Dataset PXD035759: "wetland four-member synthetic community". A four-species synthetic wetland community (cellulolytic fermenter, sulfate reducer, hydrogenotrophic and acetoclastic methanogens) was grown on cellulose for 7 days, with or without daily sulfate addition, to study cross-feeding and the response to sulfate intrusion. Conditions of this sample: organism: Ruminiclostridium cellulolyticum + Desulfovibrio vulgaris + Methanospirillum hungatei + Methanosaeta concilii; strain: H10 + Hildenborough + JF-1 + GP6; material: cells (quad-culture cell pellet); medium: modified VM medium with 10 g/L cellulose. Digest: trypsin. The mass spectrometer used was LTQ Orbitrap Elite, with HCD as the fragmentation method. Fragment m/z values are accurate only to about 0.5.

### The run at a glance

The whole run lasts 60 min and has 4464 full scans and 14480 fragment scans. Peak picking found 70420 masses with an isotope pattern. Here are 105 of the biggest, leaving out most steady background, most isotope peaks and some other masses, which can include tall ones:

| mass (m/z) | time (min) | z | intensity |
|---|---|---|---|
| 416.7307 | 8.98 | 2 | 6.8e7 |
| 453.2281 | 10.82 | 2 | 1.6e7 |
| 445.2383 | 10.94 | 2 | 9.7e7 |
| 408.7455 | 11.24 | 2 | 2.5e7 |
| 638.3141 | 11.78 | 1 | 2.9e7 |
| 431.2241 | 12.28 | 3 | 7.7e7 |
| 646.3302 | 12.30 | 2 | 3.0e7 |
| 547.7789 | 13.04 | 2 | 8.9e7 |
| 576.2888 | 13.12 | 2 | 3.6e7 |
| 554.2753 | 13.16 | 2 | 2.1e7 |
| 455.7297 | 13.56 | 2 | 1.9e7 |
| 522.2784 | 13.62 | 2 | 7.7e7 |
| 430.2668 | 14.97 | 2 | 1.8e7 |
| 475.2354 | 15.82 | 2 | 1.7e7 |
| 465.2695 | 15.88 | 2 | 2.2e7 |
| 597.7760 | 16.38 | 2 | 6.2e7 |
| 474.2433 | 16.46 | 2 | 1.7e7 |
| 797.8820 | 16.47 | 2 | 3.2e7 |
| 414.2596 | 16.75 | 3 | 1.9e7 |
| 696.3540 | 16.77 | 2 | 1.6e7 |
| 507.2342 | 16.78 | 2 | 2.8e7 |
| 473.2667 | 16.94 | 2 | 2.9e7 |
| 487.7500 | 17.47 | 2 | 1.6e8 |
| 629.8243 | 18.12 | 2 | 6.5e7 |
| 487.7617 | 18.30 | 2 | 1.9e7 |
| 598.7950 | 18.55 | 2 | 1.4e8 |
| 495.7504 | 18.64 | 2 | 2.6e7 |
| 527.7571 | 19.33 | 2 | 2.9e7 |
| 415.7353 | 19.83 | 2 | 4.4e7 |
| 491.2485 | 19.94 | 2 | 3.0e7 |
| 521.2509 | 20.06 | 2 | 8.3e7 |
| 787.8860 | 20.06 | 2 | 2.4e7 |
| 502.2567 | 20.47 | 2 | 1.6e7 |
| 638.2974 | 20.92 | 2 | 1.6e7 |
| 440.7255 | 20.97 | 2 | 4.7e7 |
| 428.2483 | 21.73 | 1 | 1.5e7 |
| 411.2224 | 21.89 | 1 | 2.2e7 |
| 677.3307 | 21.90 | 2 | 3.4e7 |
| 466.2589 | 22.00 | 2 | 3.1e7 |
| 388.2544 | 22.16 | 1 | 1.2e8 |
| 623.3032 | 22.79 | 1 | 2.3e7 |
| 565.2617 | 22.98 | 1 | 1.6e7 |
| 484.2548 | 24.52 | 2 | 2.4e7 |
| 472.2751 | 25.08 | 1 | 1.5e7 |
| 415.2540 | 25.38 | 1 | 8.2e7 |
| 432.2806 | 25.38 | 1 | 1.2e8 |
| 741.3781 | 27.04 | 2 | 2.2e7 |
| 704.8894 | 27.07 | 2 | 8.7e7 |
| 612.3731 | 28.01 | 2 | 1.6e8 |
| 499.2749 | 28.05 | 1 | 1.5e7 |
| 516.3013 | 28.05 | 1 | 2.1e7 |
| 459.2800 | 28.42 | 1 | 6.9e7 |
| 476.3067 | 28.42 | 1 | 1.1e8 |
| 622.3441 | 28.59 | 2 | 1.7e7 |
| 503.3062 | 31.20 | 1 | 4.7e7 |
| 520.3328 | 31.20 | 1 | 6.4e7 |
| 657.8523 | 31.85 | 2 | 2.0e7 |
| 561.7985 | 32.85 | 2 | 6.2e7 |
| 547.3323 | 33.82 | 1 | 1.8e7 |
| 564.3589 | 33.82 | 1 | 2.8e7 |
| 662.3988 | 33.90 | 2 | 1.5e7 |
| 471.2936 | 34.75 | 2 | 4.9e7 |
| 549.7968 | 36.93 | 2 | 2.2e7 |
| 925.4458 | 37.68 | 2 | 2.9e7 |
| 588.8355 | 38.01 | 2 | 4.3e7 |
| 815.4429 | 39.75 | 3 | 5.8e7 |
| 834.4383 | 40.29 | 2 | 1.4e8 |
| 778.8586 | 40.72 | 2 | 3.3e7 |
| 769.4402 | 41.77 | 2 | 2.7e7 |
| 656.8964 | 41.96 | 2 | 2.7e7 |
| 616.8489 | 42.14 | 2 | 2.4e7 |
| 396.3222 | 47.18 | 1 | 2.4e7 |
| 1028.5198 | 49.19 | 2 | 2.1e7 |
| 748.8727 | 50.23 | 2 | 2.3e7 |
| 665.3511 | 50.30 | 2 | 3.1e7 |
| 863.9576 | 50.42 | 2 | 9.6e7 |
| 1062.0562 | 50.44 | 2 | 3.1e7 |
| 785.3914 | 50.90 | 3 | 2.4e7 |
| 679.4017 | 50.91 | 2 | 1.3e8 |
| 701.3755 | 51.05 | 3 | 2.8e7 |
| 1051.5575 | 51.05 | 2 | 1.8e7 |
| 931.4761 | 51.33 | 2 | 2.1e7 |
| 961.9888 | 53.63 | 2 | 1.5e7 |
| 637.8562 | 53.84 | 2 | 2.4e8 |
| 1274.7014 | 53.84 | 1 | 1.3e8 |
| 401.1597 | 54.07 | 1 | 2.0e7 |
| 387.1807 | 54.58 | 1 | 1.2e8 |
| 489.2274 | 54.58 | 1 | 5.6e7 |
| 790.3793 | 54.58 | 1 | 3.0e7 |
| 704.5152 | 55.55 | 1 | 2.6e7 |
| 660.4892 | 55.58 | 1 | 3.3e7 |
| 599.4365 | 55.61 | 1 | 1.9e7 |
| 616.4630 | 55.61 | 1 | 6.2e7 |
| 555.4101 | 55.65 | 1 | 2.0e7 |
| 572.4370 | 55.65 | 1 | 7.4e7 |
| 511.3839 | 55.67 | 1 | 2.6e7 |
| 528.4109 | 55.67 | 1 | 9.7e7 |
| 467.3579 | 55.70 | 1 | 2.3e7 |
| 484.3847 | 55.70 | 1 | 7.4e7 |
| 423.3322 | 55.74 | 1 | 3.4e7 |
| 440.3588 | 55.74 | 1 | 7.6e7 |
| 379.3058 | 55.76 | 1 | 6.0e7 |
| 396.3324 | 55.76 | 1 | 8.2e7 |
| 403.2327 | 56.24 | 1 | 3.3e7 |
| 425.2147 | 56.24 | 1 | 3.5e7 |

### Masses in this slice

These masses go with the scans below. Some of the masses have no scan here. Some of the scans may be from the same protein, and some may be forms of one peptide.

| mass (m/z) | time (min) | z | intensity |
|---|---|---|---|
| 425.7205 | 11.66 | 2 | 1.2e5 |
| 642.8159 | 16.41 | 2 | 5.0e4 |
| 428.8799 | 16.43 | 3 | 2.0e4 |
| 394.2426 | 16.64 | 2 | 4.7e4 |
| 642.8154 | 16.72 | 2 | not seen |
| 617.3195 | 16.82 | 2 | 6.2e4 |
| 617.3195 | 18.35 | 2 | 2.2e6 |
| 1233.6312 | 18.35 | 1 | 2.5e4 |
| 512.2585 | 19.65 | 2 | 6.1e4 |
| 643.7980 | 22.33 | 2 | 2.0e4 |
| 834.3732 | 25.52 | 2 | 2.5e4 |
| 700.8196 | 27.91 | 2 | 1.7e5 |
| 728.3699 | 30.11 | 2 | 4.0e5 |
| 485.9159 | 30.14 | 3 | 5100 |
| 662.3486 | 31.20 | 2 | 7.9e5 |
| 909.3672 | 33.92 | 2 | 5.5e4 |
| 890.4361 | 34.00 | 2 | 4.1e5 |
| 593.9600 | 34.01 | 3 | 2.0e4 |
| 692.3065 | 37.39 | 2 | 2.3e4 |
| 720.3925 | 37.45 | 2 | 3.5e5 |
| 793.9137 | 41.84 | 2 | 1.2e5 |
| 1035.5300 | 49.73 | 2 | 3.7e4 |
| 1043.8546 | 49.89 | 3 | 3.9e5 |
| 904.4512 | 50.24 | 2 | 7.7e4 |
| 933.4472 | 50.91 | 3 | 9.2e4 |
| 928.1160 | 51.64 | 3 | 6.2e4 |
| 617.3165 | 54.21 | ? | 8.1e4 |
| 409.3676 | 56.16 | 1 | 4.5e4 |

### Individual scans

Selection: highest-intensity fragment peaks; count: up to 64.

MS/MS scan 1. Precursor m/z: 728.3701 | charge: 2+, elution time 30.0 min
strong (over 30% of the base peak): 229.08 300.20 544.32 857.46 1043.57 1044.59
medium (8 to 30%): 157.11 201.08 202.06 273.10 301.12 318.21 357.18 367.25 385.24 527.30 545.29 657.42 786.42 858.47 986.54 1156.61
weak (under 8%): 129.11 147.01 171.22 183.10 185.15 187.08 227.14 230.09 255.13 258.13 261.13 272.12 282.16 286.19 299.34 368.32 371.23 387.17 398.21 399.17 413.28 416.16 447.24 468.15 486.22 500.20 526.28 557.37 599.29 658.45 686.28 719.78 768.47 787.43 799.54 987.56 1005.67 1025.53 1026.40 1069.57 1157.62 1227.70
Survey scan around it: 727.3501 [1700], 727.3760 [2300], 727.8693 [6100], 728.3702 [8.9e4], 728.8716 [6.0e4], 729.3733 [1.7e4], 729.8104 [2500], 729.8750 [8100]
Likeliest peptide: LDAIGEAELPEGNK
How sure: 0.99
Source protein: Heat shock protein Hsp90 (Ccel_0492, B8I6I2)
Assignments: 300.20 = b3, 544.32 = y5, 1043.57 = y10, 229.08 = b2, 1044.59 = y10 iso1, 857.46 = y8, 657.42 = y6, 786.42 = y7, 385.24 = a4, 545.29 = y5 iso1, 318.21 = y3, 986.54 = y9, 527.30 = y5-17, 1156.61 = y11, 201.08 = a2, 858.47 = y8 iso1, 272.12 = a3, 526.28 = y5-18, 658.45 = y6 iso1, 1157.62 = y11 iso1, 129.11 = y1-18, 987.56 = y9 iso1, 787.43 = y7 iso1, 1227.70 = y12, 413.28 = b4, 147.01 = y1, 261.13 = y2, 1025.53 = y10-18, 282.16 = b3-18, 768.47 = y7-18, 799.54 = b8, 447.24 = y4, 1026.40 = y10-18 iso1, 599.29 = b6

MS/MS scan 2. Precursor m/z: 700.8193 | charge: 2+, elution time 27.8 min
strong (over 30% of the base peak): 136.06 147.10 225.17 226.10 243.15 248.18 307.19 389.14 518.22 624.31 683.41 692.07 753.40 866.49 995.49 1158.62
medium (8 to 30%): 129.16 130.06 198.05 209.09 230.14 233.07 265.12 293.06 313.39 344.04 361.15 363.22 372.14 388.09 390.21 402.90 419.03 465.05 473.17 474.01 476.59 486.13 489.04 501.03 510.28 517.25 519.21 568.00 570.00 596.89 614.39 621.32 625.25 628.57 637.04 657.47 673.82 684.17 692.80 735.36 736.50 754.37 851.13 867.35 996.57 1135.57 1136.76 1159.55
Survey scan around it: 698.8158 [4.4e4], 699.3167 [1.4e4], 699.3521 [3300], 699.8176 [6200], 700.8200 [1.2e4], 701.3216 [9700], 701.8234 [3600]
Likeliest peptide: QNYEIENFDTK
How sure: 0.99
Source protein: ABC transporter related (Ccel_1769, B8I2X7)
Assignments: 136.06 = immonium Y, 753.40 = y6, 866.49 = y7, 248.18 = y2, 692.07 = precursor-18^2, 995.49 = y8, 389.14 = b3-17, 147.10 = y1, 243.15 = b2, 1158.62 = y9, 225.17 = b2-18, 518.22 = b4-17, 624.31 = y5, 1135.57 = b9-18, 129.16 = y1-18, 510.28 = y4, 517.25 = b4-18, 867.35 = y7 iso1, 754.37 = y6 iso1, 735.36 = y6-18, 363.22 = y3, 625.25 = y5 iso1, 996.57 = y8 iso1, 1159.55 = y9 iso1, 1136.76 = b9-18 iso1, 388.09 = b3-18, 230.14 = y2-18, 519.21 = b4-17 iso1, 637.04 = y10^2

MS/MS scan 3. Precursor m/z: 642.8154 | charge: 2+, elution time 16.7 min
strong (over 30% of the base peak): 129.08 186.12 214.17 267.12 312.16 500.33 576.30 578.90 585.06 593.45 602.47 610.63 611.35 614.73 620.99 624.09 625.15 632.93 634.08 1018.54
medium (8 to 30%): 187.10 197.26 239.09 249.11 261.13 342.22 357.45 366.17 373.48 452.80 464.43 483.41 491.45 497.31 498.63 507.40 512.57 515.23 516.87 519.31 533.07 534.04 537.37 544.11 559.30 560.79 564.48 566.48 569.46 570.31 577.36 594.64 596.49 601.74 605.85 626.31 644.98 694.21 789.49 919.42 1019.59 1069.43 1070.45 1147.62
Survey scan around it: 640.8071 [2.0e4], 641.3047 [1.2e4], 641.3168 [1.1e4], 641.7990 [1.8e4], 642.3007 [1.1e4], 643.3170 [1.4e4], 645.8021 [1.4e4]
Likeliest peptide: HEVMIVGQEDK
How sure: 0.99
Source protein: 4-hydroxy-tetrahydrodipicolinate reductase (dapB, B8I6K9)
Assignments: 634.08 = precursor-18^2, 267.12 = b2, 1018.54 = y9, 129.08 = y1-18, 576.30 = y5, 1019.59 = y9 iso1, 1147.62 = y10, 497.31 = b4, 519.31 = y4, 559.30 = y5-17, 249.11 = b2-18, 366.17 = b3, 919.42 = y8, 239.09 = a2

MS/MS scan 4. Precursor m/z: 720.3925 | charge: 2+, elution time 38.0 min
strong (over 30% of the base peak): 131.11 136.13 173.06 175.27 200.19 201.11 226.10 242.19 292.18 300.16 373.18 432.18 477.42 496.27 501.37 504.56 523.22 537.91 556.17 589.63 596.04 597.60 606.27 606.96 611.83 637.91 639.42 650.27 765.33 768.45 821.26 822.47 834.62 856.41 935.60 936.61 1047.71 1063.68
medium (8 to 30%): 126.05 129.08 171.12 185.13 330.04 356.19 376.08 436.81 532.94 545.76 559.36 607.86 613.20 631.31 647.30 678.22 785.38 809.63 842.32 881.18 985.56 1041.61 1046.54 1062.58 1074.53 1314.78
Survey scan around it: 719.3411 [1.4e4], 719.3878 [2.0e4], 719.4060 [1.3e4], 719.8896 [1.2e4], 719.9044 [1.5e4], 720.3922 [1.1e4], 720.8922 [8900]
Likeliest peptide: unassigned

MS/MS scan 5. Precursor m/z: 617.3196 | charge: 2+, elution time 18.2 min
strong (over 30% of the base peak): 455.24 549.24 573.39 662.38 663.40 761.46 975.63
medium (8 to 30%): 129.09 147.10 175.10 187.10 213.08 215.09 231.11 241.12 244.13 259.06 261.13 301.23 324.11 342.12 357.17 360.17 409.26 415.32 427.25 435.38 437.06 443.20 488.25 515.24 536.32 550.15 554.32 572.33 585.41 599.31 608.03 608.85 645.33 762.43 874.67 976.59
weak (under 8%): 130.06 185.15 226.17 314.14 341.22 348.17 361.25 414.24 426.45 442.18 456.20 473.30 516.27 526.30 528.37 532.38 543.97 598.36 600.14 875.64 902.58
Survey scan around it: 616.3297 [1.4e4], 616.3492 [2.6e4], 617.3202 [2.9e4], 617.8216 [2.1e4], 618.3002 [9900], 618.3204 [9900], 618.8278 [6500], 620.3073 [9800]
Likeliest peptide: EQ[Deamidated]TLVLNSSNK
How sure: 0.98
Source protein: Heat shock protein Hsp90 (Ccel_0492, B8I6I2)
Assignments: 662.38 = y6, 761.46 = y7, 663.40 = y6 iso1, 549.24 = y5, 455.24 = b4-18, 975.63 = y9, 342.12 = b3-18, 762.43 = y7 iso1, 874.67 = y8, 231.11 = a2, 554.32 = b5-18, 259.06 = b2, 976.59 = y9 iso1, 129.09 = y1-18, 261.13 = y2, 241.12 = b2-18, 645.33 = y6-17, 435.38 = y4, 360.17 = b3, 244.13 = y2-17, 147.10 = y1, 550.15 = y5 iso1, 488.25 = y9^2, 572.33 = b5, 875.64 = y8 iso1, 473.30 = b4, 532.38 = y5-17, 348.17 = y3

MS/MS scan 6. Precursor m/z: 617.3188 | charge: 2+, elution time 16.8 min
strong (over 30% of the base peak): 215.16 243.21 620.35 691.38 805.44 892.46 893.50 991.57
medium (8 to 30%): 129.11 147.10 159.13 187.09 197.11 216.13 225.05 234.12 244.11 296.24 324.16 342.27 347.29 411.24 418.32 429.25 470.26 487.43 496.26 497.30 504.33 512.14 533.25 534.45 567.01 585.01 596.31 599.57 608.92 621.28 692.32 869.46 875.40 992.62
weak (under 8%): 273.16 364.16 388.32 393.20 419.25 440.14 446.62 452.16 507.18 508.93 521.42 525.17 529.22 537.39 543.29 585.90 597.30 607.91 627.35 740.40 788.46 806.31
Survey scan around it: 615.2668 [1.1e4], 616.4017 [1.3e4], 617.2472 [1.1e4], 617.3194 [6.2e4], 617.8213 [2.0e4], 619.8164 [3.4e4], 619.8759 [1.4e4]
Likeliest peptide: ELVSNASDAISK
How sure: 0.99
Source protein: Heat shock protein Hsp90 (Ccel_0492, B8I6I2)
Assignments: 892.46 = y9, 243.21 = b2, 215.16 = a2, 620.35 = y6, 991.57 = y10, 893.50 = y9 iso1, 805.44 = y8, 691.38 = y7, 418.32 = y4, 234.12 = y2, 487.43 = y10-18^2, 533.25 = y5, 147.10 = y1, 129.11 = y1-18, 324.16 = b3-18, 875.40 = y9-17, 342.27 = b3, 992.62 = y10 iso1, 596.31 = b6-18, 347.29 = y3, 225.05 = b2-18, 496.26 = y10^2, 692.32 = y7 iso1, 411.24 = b4-18, 869.46 = b9-18, 621.28 = y6 iso1, 429.25 = b4, 525.17 = b5-18, 419.25 = y4 iso1, 543.29 = b5, 806.31 = y8 iso1

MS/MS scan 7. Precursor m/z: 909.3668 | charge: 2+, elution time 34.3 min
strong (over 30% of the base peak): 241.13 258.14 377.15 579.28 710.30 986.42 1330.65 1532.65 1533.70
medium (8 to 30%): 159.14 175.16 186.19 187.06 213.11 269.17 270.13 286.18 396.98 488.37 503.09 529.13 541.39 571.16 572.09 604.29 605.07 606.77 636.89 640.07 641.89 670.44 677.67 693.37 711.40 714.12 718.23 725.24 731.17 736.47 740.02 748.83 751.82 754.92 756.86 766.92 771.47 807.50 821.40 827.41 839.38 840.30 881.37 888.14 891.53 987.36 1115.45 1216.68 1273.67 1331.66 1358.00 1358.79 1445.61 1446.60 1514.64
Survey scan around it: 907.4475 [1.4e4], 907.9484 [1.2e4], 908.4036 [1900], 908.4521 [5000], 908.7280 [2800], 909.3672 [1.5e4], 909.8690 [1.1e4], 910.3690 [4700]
Likeliest peptide: WVSDGGTEFEMSDSDR
How sure: 0.99
Source protein: Heat shock protein Hsp90 (Ccel_0492, B8I6I2)
Assignments: 258.14 = a2, 1532.65 = y14, 1533.70 = y14 iso1, 1330.65 = y12, 377.15 = y3, 710.30 = y6, 579.28 = y5, 986.42 = y8, 1115.45 = y9, 175.16 = y1, 839.38 = y7, 1331.66 = y12 iso1, 1514.64 = y14-18, 286.18 = b2, 1445.61 = y13, 1446.60 = y13 iso1, 1273.67 = y11, 840.30 = y7 iso1, 766.92 = y14^2, 488.37 = b4, 693.37 = y6-17, 987.36 = y8 iso1, 711.40 = y6 iso1, 821.40 = y7-18

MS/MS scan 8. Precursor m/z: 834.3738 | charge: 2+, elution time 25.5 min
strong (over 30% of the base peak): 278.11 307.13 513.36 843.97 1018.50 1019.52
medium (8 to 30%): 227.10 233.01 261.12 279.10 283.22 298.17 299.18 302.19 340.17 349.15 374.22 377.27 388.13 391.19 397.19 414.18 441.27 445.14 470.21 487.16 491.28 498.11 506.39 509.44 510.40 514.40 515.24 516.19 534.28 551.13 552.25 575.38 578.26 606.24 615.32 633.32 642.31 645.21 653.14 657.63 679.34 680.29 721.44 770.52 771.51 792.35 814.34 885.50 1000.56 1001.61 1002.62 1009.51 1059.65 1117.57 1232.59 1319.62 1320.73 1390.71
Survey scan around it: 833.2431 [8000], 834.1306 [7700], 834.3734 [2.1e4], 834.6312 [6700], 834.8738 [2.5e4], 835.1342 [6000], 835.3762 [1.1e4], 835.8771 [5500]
Likeliest peptide: YNASDVPEITSNKDD
How sure: 0.99
Source protein: Probable pectate lyase C (Ccel_1656, B8I2L4)
Assignments: 1018.50 = y9, 278.11 = b2, 1019.52 = y9 iso1, 679.34 = y6, 349.15 = b3, 578.26 = y5, 1117.57 = y10, 1319.62 = y12, 792.35 = y7, 534.28 = b5-17, 261.12 = b2-17, 633.32 = b6-17, 491.28 = y4, 1320.73 = y12 iso1, 1390.71 = y13, 551.13 = b5, 377.27 = y3, 680.29 = y6 iso1, 1232.59 = y11

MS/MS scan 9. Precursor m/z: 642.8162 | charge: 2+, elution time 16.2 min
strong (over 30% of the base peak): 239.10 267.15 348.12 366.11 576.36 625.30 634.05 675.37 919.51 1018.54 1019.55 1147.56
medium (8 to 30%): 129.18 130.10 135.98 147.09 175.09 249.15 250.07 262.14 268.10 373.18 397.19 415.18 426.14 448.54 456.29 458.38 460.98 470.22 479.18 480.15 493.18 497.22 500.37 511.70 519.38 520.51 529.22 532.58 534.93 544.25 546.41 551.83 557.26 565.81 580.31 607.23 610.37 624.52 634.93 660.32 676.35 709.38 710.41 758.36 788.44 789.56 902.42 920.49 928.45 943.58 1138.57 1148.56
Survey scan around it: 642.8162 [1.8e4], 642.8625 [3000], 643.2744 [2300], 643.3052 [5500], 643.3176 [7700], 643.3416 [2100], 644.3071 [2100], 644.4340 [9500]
The same precursor as scan 3 and at about the same time. Recurring here: scan 3's b2, b3, b4, y4, y5, y8, y9 and y10.
Likeliest peptide: HEVMIVGQEDK
How sure: 0.99
Source protein: 4-hydroxy-tetrahydrodipicolinate reductase (dapB, B8I6K9)
Assignments: 267.15 = b2, 1018.54 = y9, 634.05 = precursor-18^2, 576.36 = y5, 1147.56 = y10, 366.11 = b3, 919.51 = y8, 239.10 = a2, 1019.55 = y9 iso1, 675.37 = y6, 348.12 = b3-18, 610.37 = b5, 262.14 = y2, 1148.56 = y10 iso1, 709.38 = b6, 788.44 = y7, 497.22 = b4, 129.18 = y1-18, 920.49 = y8 iso1, 249.15 = b2-18, 373.18 = y3-18, 1138.57 = b10, 789.56 = y7 iso1, 147.09 = y1, 710.41 = b6 iso1, 902.42 = y8-17, 519.38 = y4, 676.35 = y6 iso1, 479.18 = b4-18

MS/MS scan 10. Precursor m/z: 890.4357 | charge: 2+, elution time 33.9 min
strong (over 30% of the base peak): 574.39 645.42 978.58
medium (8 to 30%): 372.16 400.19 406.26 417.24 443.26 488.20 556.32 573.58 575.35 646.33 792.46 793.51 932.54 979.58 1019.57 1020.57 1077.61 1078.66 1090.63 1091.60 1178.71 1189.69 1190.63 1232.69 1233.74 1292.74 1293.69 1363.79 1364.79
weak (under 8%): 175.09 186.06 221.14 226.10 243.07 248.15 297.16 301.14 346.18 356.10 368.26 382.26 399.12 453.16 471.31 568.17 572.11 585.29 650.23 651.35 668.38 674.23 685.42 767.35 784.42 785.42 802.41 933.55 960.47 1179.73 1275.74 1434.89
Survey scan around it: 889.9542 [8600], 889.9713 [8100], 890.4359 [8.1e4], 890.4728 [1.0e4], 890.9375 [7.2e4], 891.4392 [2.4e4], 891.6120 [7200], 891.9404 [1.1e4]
Likeliest peptide: SSGNAANTVWFAPAGTTK
How sure: 0.99
Source protein: Probable pectate lyase C (Ccel_1656, B8I2L4)
Assignments: 574.39 = y6, 978.58 = y9, 645.42 = y7, 792.46 = y8, 979.58 = y9 iso1, 1292.74 = y12, 1077.61 = y10, 1189.69 = b12-17, 1178.71 = y11, 417.24 = b5, 1363.79 = y13, 1190.63 = b12-17 iso1, 575.35 = y6 iso1, 406.26 = y4, 793.51 = y8 iso1, 400.19 = b5-17, 646.33 = y7 iso1, 1364.79 = y13 iso1, 1293.69 = y12 iso1, 488.20 = b6, 1078.66 = y10 iso1, 556.32 = y6-18, 471.31 = b6-17, 785.42 = b9-17, 1179.73 = y11 iso1, 685.42 = b8-18, 399.12 = b5-18, 802.41 = b9, 784.42 = b9-18, 1434.89 = y14, 248.15 = y2, 175.09 = b2, 346.18 = b4, 585.29 = b7-17

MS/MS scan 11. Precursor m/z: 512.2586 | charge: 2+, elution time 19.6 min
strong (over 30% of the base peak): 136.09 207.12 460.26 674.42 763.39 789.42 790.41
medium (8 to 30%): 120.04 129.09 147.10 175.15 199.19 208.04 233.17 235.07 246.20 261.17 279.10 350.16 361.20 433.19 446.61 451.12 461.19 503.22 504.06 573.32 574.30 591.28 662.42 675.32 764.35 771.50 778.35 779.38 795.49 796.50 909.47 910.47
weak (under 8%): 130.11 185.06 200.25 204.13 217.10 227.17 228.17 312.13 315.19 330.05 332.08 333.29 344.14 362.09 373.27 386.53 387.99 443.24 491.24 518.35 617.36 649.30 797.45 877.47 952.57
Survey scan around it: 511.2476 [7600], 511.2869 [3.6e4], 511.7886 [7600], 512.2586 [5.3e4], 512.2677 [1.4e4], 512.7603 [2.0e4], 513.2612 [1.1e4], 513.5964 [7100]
Likeliest peptide: AYDTIVGER
How sure: 0.99
Source protein: ABC transporter related (Ccel_1769, B8I2X7)
Assignments: 789.42 = y7, 207.12 = a2, 460.26 = y4, 136.09 = immonium Y, 674.42 = y6, 790.41 = y7 iso1, 361.20 = y3, 235.07 = b2, 573.32 = y5, 461.19 = y4 iso1, 503.22 = precursor-18^2, 350.16 = b3, 433.19 = b4-18, 675.32 = y6 iso1, 175.15 = y1, 574.30 = y5 iso1, 451.12 = b4, 362.09 = y3 iso1, 217.10 = b2-18, 443.24 = y4-17, 344.14 = y3-17, 952.57 = y8, 332.08 = b3-18

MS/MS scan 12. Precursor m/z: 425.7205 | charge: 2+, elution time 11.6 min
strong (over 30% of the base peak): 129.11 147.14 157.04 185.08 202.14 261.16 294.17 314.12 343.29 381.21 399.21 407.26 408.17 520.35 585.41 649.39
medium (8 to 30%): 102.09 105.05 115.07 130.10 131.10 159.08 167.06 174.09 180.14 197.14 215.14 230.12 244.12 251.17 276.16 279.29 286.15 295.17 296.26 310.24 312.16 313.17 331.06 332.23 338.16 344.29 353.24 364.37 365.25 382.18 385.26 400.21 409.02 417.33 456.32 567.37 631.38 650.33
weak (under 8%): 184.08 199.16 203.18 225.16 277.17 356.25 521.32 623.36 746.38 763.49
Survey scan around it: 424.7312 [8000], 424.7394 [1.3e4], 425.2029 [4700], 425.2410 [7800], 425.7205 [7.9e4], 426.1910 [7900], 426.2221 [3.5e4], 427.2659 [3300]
Likeliest peptide: SNEILM[Oxidation]K
How sure: 0.99
Source protein: Heat shock protein Hsp90 (Ccel_0492, B8I6I2)
Assignments: 407.26 = y3, 202.14 = b2, 294.17 = y2, 129.11 = y1-18, 147.14 = y1, 520.35 = y4, 185.08 = b2-17, 649.39 = y5, 314.12 = b3-17, 408.17 = y3 iso1, 261.16 = y4^2, 331.06 = b3, 276.16 = y2-18, 650.33 = y5 iso1, 174.09 = a2, 631.38 = y5-18, 746.38 = y6-17, 521.32 = y4 iso1, 184.08 = b2-18, 763.49 = y6

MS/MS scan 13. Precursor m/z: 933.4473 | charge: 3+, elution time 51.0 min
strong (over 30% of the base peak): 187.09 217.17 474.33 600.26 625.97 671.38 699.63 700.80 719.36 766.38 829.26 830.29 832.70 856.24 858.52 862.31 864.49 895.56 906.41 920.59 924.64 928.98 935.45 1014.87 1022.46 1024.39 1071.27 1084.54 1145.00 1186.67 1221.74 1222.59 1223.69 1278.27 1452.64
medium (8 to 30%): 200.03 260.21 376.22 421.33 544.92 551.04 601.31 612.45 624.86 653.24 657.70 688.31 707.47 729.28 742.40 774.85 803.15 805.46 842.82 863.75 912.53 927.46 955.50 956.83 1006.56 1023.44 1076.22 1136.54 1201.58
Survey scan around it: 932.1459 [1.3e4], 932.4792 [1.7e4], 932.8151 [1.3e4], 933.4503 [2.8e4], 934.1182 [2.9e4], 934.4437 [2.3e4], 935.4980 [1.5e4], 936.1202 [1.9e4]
Likeliest peptide: MLMQKPPIM[Oxidation]IFDDSLSAVDSETDAK
How sure: 0.50
Close rivals: MLM[Oxidation]QKPPIMIFDDSLSAVDSETDAK (confidence 0.30); M[Oxidation]LMQKPPIMIFDDSLSAVDSETDAK (confidence 0.05)
Source protein: ABC transporter related (Ccel_1769, B8I2X7)
Assignments under the best match: 1022.46 = y10, 935.45 = y9, 864.49 = y8, 217.17 = a2, 600.26 = b10^2, 1452.64 = y14, 832.70 = b14^2, 927.46 = precursor-18^3, 200.03 = y2-18, 729.28 = b6, 376.22 = b3, 1023.44 = y10 iso1

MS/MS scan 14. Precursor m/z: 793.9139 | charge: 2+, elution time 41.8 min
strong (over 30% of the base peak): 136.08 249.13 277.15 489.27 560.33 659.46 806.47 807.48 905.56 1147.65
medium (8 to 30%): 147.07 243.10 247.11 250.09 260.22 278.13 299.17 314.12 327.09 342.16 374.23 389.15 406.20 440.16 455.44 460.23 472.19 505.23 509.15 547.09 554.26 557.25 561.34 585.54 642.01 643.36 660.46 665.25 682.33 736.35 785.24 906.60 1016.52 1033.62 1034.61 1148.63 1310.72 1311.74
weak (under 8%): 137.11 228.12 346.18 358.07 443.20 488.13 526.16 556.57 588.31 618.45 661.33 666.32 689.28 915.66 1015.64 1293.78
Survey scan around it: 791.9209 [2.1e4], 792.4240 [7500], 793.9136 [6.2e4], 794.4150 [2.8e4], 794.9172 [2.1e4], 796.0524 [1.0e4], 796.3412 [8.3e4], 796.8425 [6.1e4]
Likeliest peptide: LYYNQVFVADNIK
How sure: 0.99
Source protein: Heat shock protein Hsp90 (Ccel_0492, B8I6I2)
Assignments: 806.47 = y7, 249.13 = a2, 136.08 = immonium Y, 277.15 = b2, 905.56 = y8, 560.33 = y5, 659.46 = y6, 1147.65 = y10, 489.27 = y4, 807.48 = y7 iso1, 1310.72 = y11, 374.23 = y3, 1033.62 = y9, 906.60 = y8 iso1, 660.46 = y6 iso1, 554.26 = b4, 1311.74 = y11 iso1, 1148.63 = y10 iso1, 243.10 = y2-17, 561.34 = y5 iso1, 682.33 = b5, 1016.52 = y9-17, 440.16 = b3, 1034.61 = y9 iso1, 260.22 = y2, 665.25 = b5-17, 785.24 = precursor-18^2, 472.19 = y4-17, 147.07 = y1, 1293.78 = y11-17, 526.16 = a4, 1015.64 = y9-18

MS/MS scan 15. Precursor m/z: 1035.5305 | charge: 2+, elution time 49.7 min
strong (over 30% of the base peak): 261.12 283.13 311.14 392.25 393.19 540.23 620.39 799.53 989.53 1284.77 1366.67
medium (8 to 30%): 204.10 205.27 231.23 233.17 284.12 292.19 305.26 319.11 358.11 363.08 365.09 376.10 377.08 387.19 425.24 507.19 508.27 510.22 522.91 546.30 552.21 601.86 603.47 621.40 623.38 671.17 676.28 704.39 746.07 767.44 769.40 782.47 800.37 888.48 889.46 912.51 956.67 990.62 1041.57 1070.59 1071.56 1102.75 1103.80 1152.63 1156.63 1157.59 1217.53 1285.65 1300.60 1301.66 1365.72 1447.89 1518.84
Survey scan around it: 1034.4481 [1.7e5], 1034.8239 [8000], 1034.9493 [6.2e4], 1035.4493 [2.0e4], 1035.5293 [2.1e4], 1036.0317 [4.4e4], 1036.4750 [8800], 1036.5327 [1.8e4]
Likeliest peptide: IFYQAYQDEIPVLNGATK
How sure: 0.99
Source protein: Probable pectate lyase C (Ccel_1656, B8I2L4)
Assignments: 799.53 = y8, 261.12 = b2, 1284.77 = y12, 1447.89 = y13, 769.40 = b6-17, 1156.63 = y11, 552.21 = b4, 1518.84 = y14, 800.37 = y8 iso1, 782.47 = y8-17, 233.17 = a2, 1285.65 = y12 iso1, 319.11 = y3, 1041.57 = y10, 231.23 = y2-17, 623.38 = b5, 603.47 = y6, 912.51 = y9

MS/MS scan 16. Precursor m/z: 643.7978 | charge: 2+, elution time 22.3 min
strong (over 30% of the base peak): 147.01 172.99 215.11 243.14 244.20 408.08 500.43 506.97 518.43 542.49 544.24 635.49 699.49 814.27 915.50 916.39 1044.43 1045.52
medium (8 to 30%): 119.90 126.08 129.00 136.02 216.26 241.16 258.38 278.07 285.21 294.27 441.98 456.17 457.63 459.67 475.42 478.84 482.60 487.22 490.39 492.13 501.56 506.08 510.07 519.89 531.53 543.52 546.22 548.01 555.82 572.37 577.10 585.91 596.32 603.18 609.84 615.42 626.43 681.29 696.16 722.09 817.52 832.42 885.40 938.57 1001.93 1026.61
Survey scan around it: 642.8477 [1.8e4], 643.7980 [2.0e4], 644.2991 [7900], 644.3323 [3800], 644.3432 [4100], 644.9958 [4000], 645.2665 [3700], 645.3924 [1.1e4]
Likeliest peptide: LEETDQYNFK
How sure: 0.98
Source protein: Coenzyme F420 hydrogenase subunit beta (frhB, F4BY44, Methanothrix soehngenii)
Assignments: 215.11 = a2, 1044.43 = y8, 243.14 = b2, 1045.52 = y8 iso1, 408.08 = y3, 147.01 = y1, 814.27 = y6, 699.49 = y5, 915.50 = y7, 129.00 = y1-18, 136.02 = immonium Y, 119.90 = immonium F, 294.27 = y2

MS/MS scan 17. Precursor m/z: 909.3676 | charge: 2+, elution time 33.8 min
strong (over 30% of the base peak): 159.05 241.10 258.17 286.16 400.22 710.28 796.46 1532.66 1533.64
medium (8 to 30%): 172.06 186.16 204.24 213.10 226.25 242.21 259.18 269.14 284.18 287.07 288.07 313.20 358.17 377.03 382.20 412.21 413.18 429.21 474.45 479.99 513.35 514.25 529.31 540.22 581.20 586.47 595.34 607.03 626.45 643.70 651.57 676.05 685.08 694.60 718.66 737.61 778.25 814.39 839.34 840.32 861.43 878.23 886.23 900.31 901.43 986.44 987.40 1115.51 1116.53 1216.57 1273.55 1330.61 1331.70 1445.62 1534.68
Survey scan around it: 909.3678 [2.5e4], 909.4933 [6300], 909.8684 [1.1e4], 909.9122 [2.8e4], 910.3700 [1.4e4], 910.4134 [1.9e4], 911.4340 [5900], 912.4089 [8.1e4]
Same precursor as scan 7 and at about the same time. The peaks in common include scan 7's y6, y7, y8, y9, y11, y12, y13 and y14.
Likeliest peptide: WVSDGGTEFEMSDSDR
How sure: 0.99
Source protein: Heat shock protein Hsp90 (Ccel_0492, B8I6I2)
Assignments: 258.17 = a2, 1532.66 = y14, 710.28 = y6, 286.16 = b2, 1330.61 = y12, 986.44 = y8, 1273.55 = y11, 987.40 = y8 iso1, 1115.51 = y9, 1216.57 = y10, 1445.62 = y13, 1331.70 = y12 iso1, 900.31 = precursor-18^2, 814.39 = b8-18, 839.34 = y7

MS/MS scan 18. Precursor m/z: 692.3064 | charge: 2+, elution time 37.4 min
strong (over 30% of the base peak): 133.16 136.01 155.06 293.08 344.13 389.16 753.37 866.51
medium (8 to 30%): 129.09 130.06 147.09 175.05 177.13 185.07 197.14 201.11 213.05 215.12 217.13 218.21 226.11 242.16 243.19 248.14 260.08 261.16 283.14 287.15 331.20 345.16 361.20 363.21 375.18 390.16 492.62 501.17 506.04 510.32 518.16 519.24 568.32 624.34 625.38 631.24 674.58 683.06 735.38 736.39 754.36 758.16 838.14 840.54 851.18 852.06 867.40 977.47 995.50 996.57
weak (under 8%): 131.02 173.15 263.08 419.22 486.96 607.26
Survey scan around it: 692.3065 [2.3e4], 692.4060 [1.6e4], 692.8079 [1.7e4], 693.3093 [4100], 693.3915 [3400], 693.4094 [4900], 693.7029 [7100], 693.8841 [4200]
Relative to scan 2, this peptide measures about 17.03 Da lighter. The peaks in common include scan 2's y1, y2, y3, y4, y5, y6, y7 and y8. Shifted by that mass: scan 2's b2 to 226.11.
Likeliest peptide: [Gln->pyro-Glu]-QNYEIENFDTK
How sure: 0.99
Source protein: ABC transporter related (Ccel_1769, B8I2X7)
Assignments: 136.01 = immonium Y, 753.37 = y6, 389.16 = b3, 866.51 = y7, 361.20 = a3, 624.34 = y5, 248.14 = y2, 518.16 = b4, 129.09 = y1-18, 147.09 = y1, 363.21 = y3, 501.17 = b4-17, 735.38 = y6-18, 510.32 = y4, 754.36 = y6 iso1, 995.50 = y8, 867.40 = y7 iso1, 226.11 = b2, 977.47 = y8-18, 996.57 = y8 iso1, 625.38 = y5 iso1, 390.16 = b3 iso1, 631.24 = b5, 519.24 = b4 iso1, 607.26 = y5-17

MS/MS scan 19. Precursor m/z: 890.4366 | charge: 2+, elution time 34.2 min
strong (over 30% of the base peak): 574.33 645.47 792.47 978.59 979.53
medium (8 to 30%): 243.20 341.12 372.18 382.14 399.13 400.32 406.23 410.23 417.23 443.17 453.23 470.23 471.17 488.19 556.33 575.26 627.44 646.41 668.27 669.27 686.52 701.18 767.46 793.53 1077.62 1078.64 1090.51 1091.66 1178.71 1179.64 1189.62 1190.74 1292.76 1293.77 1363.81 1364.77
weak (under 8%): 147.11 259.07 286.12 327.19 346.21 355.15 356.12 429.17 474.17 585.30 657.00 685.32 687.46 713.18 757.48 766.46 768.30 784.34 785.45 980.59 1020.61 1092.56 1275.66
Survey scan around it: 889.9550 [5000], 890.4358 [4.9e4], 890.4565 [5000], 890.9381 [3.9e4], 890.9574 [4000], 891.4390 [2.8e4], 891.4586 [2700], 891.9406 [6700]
The same precursor as scan 10 and at about the same time. The peaks in common include that scan's y6, y7, y8, y9, y10, y11, y12 and y13.
Likeliest peptide: SSGNAANTVWFAPAGTTK
How sure: 0.99
Source protein: Probable pectate lyase C (Ccel_1656, B8I2L4)
Assignments: 574.33 = y6, 978.59 = y9, 645.47 = y7, 979.53 = y9 iso1, 792.47 = y8, 575.26 = y6 iso1, 1077.62 = y10, 1293.77 = y12 iso1, 1292.76 = y12, 1363.81 = y13, 417.23 = b5, 793.53 = y8 iso1, 406.23 = y4, 400.32 = b5-17, 1364.77 = y13 iso1, 1178.71 = y11, 488.19 = b6, 1078.64 = y10 iso1, 646.41 = y7 iso1, 1189.62 = b12-17, 556.33 = y6-18, 471.17 = b6-17, 399.13 = b5-18, 470.23 = b6-18, 1190.74 = b12-17 iso1, 627.44 = y7-18, 346.21 = b4, 685.32 = b8-18, 585.30 = b7-17, 784.34 = b9-18

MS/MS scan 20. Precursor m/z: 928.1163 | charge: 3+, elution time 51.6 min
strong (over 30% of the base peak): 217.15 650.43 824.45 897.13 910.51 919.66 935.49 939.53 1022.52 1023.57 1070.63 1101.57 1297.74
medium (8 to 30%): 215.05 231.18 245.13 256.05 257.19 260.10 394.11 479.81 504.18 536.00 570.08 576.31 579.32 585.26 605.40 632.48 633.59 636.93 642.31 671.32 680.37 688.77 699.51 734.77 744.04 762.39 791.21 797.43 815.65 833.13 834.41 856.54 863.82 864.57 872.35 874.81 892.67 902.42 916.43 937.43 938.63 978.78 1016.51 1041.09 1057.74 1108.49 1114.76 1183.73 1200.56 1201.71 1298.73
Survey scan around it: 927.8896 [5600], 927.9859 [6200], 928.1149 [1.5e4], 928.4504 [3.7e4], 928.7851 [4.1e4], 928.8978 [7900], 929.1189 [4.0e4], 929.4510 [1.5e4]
Likeliest peptide: MLMQKPPIMIFDDSLSAVDSETDAK
How sure: 0.99
Source protein: ABC transporter related (Ccel_1769, B8I2X7)
Assignments: 1022.52 = y10, 1023.57 = y10 iso1, 650.43 = y6, 935.49 = y9, 824.45 = b14^2, 1070.63 = b9, 217.15 = a2, 939.53 = b8, 1101.57 = b20-18^2, 245.13 = b2, 864.57 = y8, 632.48 = b5, 1183.73 = b10, 815.65 = b14-18^2, 536.00 = b9^2, 504.18 = b4

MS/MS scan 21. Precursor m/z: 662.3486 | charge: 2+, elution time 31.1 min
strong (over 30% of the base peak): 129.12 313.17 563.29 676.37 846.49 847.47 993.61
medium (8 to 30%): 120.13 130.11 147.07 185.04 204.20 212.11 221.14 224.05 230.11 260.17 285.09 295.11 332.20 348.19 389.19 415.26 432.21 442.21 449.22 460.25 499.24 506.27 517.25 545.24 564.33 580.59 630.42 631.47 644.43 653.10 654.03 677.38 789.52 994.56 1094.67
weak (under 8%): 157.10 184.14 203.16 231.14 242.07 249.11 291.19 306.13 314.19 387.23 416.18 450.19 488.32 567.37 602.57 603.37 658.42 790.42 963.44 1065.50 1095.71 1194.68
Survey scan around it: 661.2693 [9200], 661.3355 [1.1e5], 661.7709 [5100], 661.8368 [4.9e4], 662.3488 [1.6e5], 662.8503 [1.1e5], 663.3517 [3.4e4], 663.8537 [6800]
Likeliest peptide: AGTTFGILGGTGSGK
How sure: 0.99
Source protein: ABC transporter related (Ccel_1769, B8I2X7)
Assignments: 846.49 = y10, 676.37 = y8, 563.29 = y7, 993.61 = y11, 847.47 = y10 iso1, 129.12 = b2, 313.17 = b4-18, 994.56 = y11 iso1, 506.27 = y6, 677.38 = y8 iso1, 789.52 = y9, 348.19 = y4, 147.07 = y1, 564.33 = y7 iso1, 1094.67 = y12, 212.11 = b3-18, 517.25 = b6-18, 449.22 = y5, 460.25 = b5-18, 230.11 = b3, 545.24 = y7-18, 630.42 = b7-18, 204.20 = y2, 120.13 = immonium F, 432.21 = y5-17, 1095.71 = y12 iso1, 291.19 = y3, 658.42 = y8-18

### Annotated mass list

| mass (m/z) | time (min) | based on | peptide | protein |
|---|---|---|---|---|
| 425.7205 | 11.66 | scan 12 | SNEILM[Oxidation]K | Heat shock protein Hsp90 (B8I6I2) |
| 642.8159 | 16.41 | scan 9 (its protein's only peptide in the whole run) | HEVMIVGQEDK | dapB (rests on one peptide) |
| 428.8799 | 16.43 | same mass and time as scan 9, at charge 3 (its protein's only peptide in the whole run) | HEVMIVGQEDK | dapB (rests on one peptide) |
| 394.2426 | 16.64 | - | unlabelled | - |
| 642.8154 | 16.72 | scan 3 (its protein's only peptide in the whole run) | HEVMIVGQEDK | dapB (rests on one peptide) |
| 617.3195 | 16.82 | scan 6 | ELVSNASDAISK | Heat shock protein Hsp90 (B8I6I2) |
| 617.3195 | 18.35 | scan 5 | EQ[Deamidated]TLVLNSSNK | Heat shock protein Hsp90 (B8I6I2) |
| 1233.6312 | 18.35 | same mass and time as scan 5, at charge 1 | EQ[Deamidated]TLVLNSSNK | Heat shock protein Hsp90 (B8I6I2) |
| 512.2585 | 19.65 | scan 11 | AYDTIVGER | ABC transporter related (B8I2X7) |
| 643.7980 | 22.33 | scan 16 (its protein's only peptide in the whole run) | LEETDQYNFK | frhB (rests on one peptide) |
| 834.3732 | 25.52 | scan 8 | YNASDVPEITSNKDD | Probable pectate lyase C (B8I2L4) |
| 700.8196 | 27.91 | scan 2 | QNYEIENFDTK | ABC transporter related (B8I2X7) |
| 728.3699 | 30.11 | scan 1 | LDAIGEAELPEGNK | Heat shock protein Hsp90 (B8I6I2) |
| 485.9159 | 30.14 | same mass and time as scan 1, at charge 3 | LDAIGEAELPEGNK | Heat shock protein Hsp90 (B8I6I2) |
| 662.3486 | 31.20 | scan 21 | AGTTFGILGGTGSGK | ABC transporter related (B8I2X7) |
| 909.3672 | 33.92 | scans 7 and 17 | WVSDGGTEFEMSDSDR | Heat shock protein Hsp90 (B8I6I2) |
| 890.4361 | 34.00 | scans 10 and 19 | SSGNAANTVWFAPAGTTK | Probable pectate lyase C (B8I2L4) |
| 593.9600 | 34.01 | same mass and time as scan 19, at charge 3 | SSGNAANTVWFAPAGTTK | Probable pectate lyase C (B8I2L4) |
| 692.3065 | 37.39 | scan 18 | [Gln->pyro-Glu]-QNYEIENFDTK | ABC transporter related (B8I2X7) |
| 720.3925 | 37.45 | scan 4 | unlabelled | - |
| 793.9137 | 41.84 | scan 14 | LYYNQVFVADNIK | Heat shock protein Hsp90 (B8I6I2) |
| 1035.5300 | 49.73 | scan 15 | IFYQAYQDEIPVLNGATK | Probable pectate lyase C (B8I2L4) |
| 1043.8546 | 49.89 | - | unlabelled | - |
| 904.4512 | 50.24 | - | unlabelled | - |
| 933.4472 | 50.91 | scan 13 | MLMQKPPIM[Oxidation]IFDDSLSAVDSETDAK (site uncertain) | ABC transporter related (B8I2X7) |
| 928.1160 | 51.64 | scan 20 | MLMQKPPIMIFDDSLSAVDSETDAK | ABC transporter related (B8I2X7) |
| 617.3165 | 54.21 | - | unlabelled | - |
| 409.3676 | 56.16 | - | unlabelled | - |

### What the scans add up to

- Scans 1, 5, 6, 7, 12, 14 and 17: 6 peptides of Heat shock protein Hsp90 (Ccel_0492, B8I6I2). These scans cover residues 33-44, 48-61, 151-166, 310-322, 568-578 and 626-632 of its 634 residues.
- Scans 2, 11, 13, 18, 20 and 21: 4 peptides of ABC transporter related (Ccel_1769, B8I2X7). These scans cover residues 239-249, 383-397, 485-493 and 510-534 of its 614 residues.
- Scans 8, 10, 15 and 19: 3 peptides of Probable pectate lyase C (Ccel_1656, B8I2L4). These scans cover residues 110-127, 197-211 and 689-706 of its 951 residues.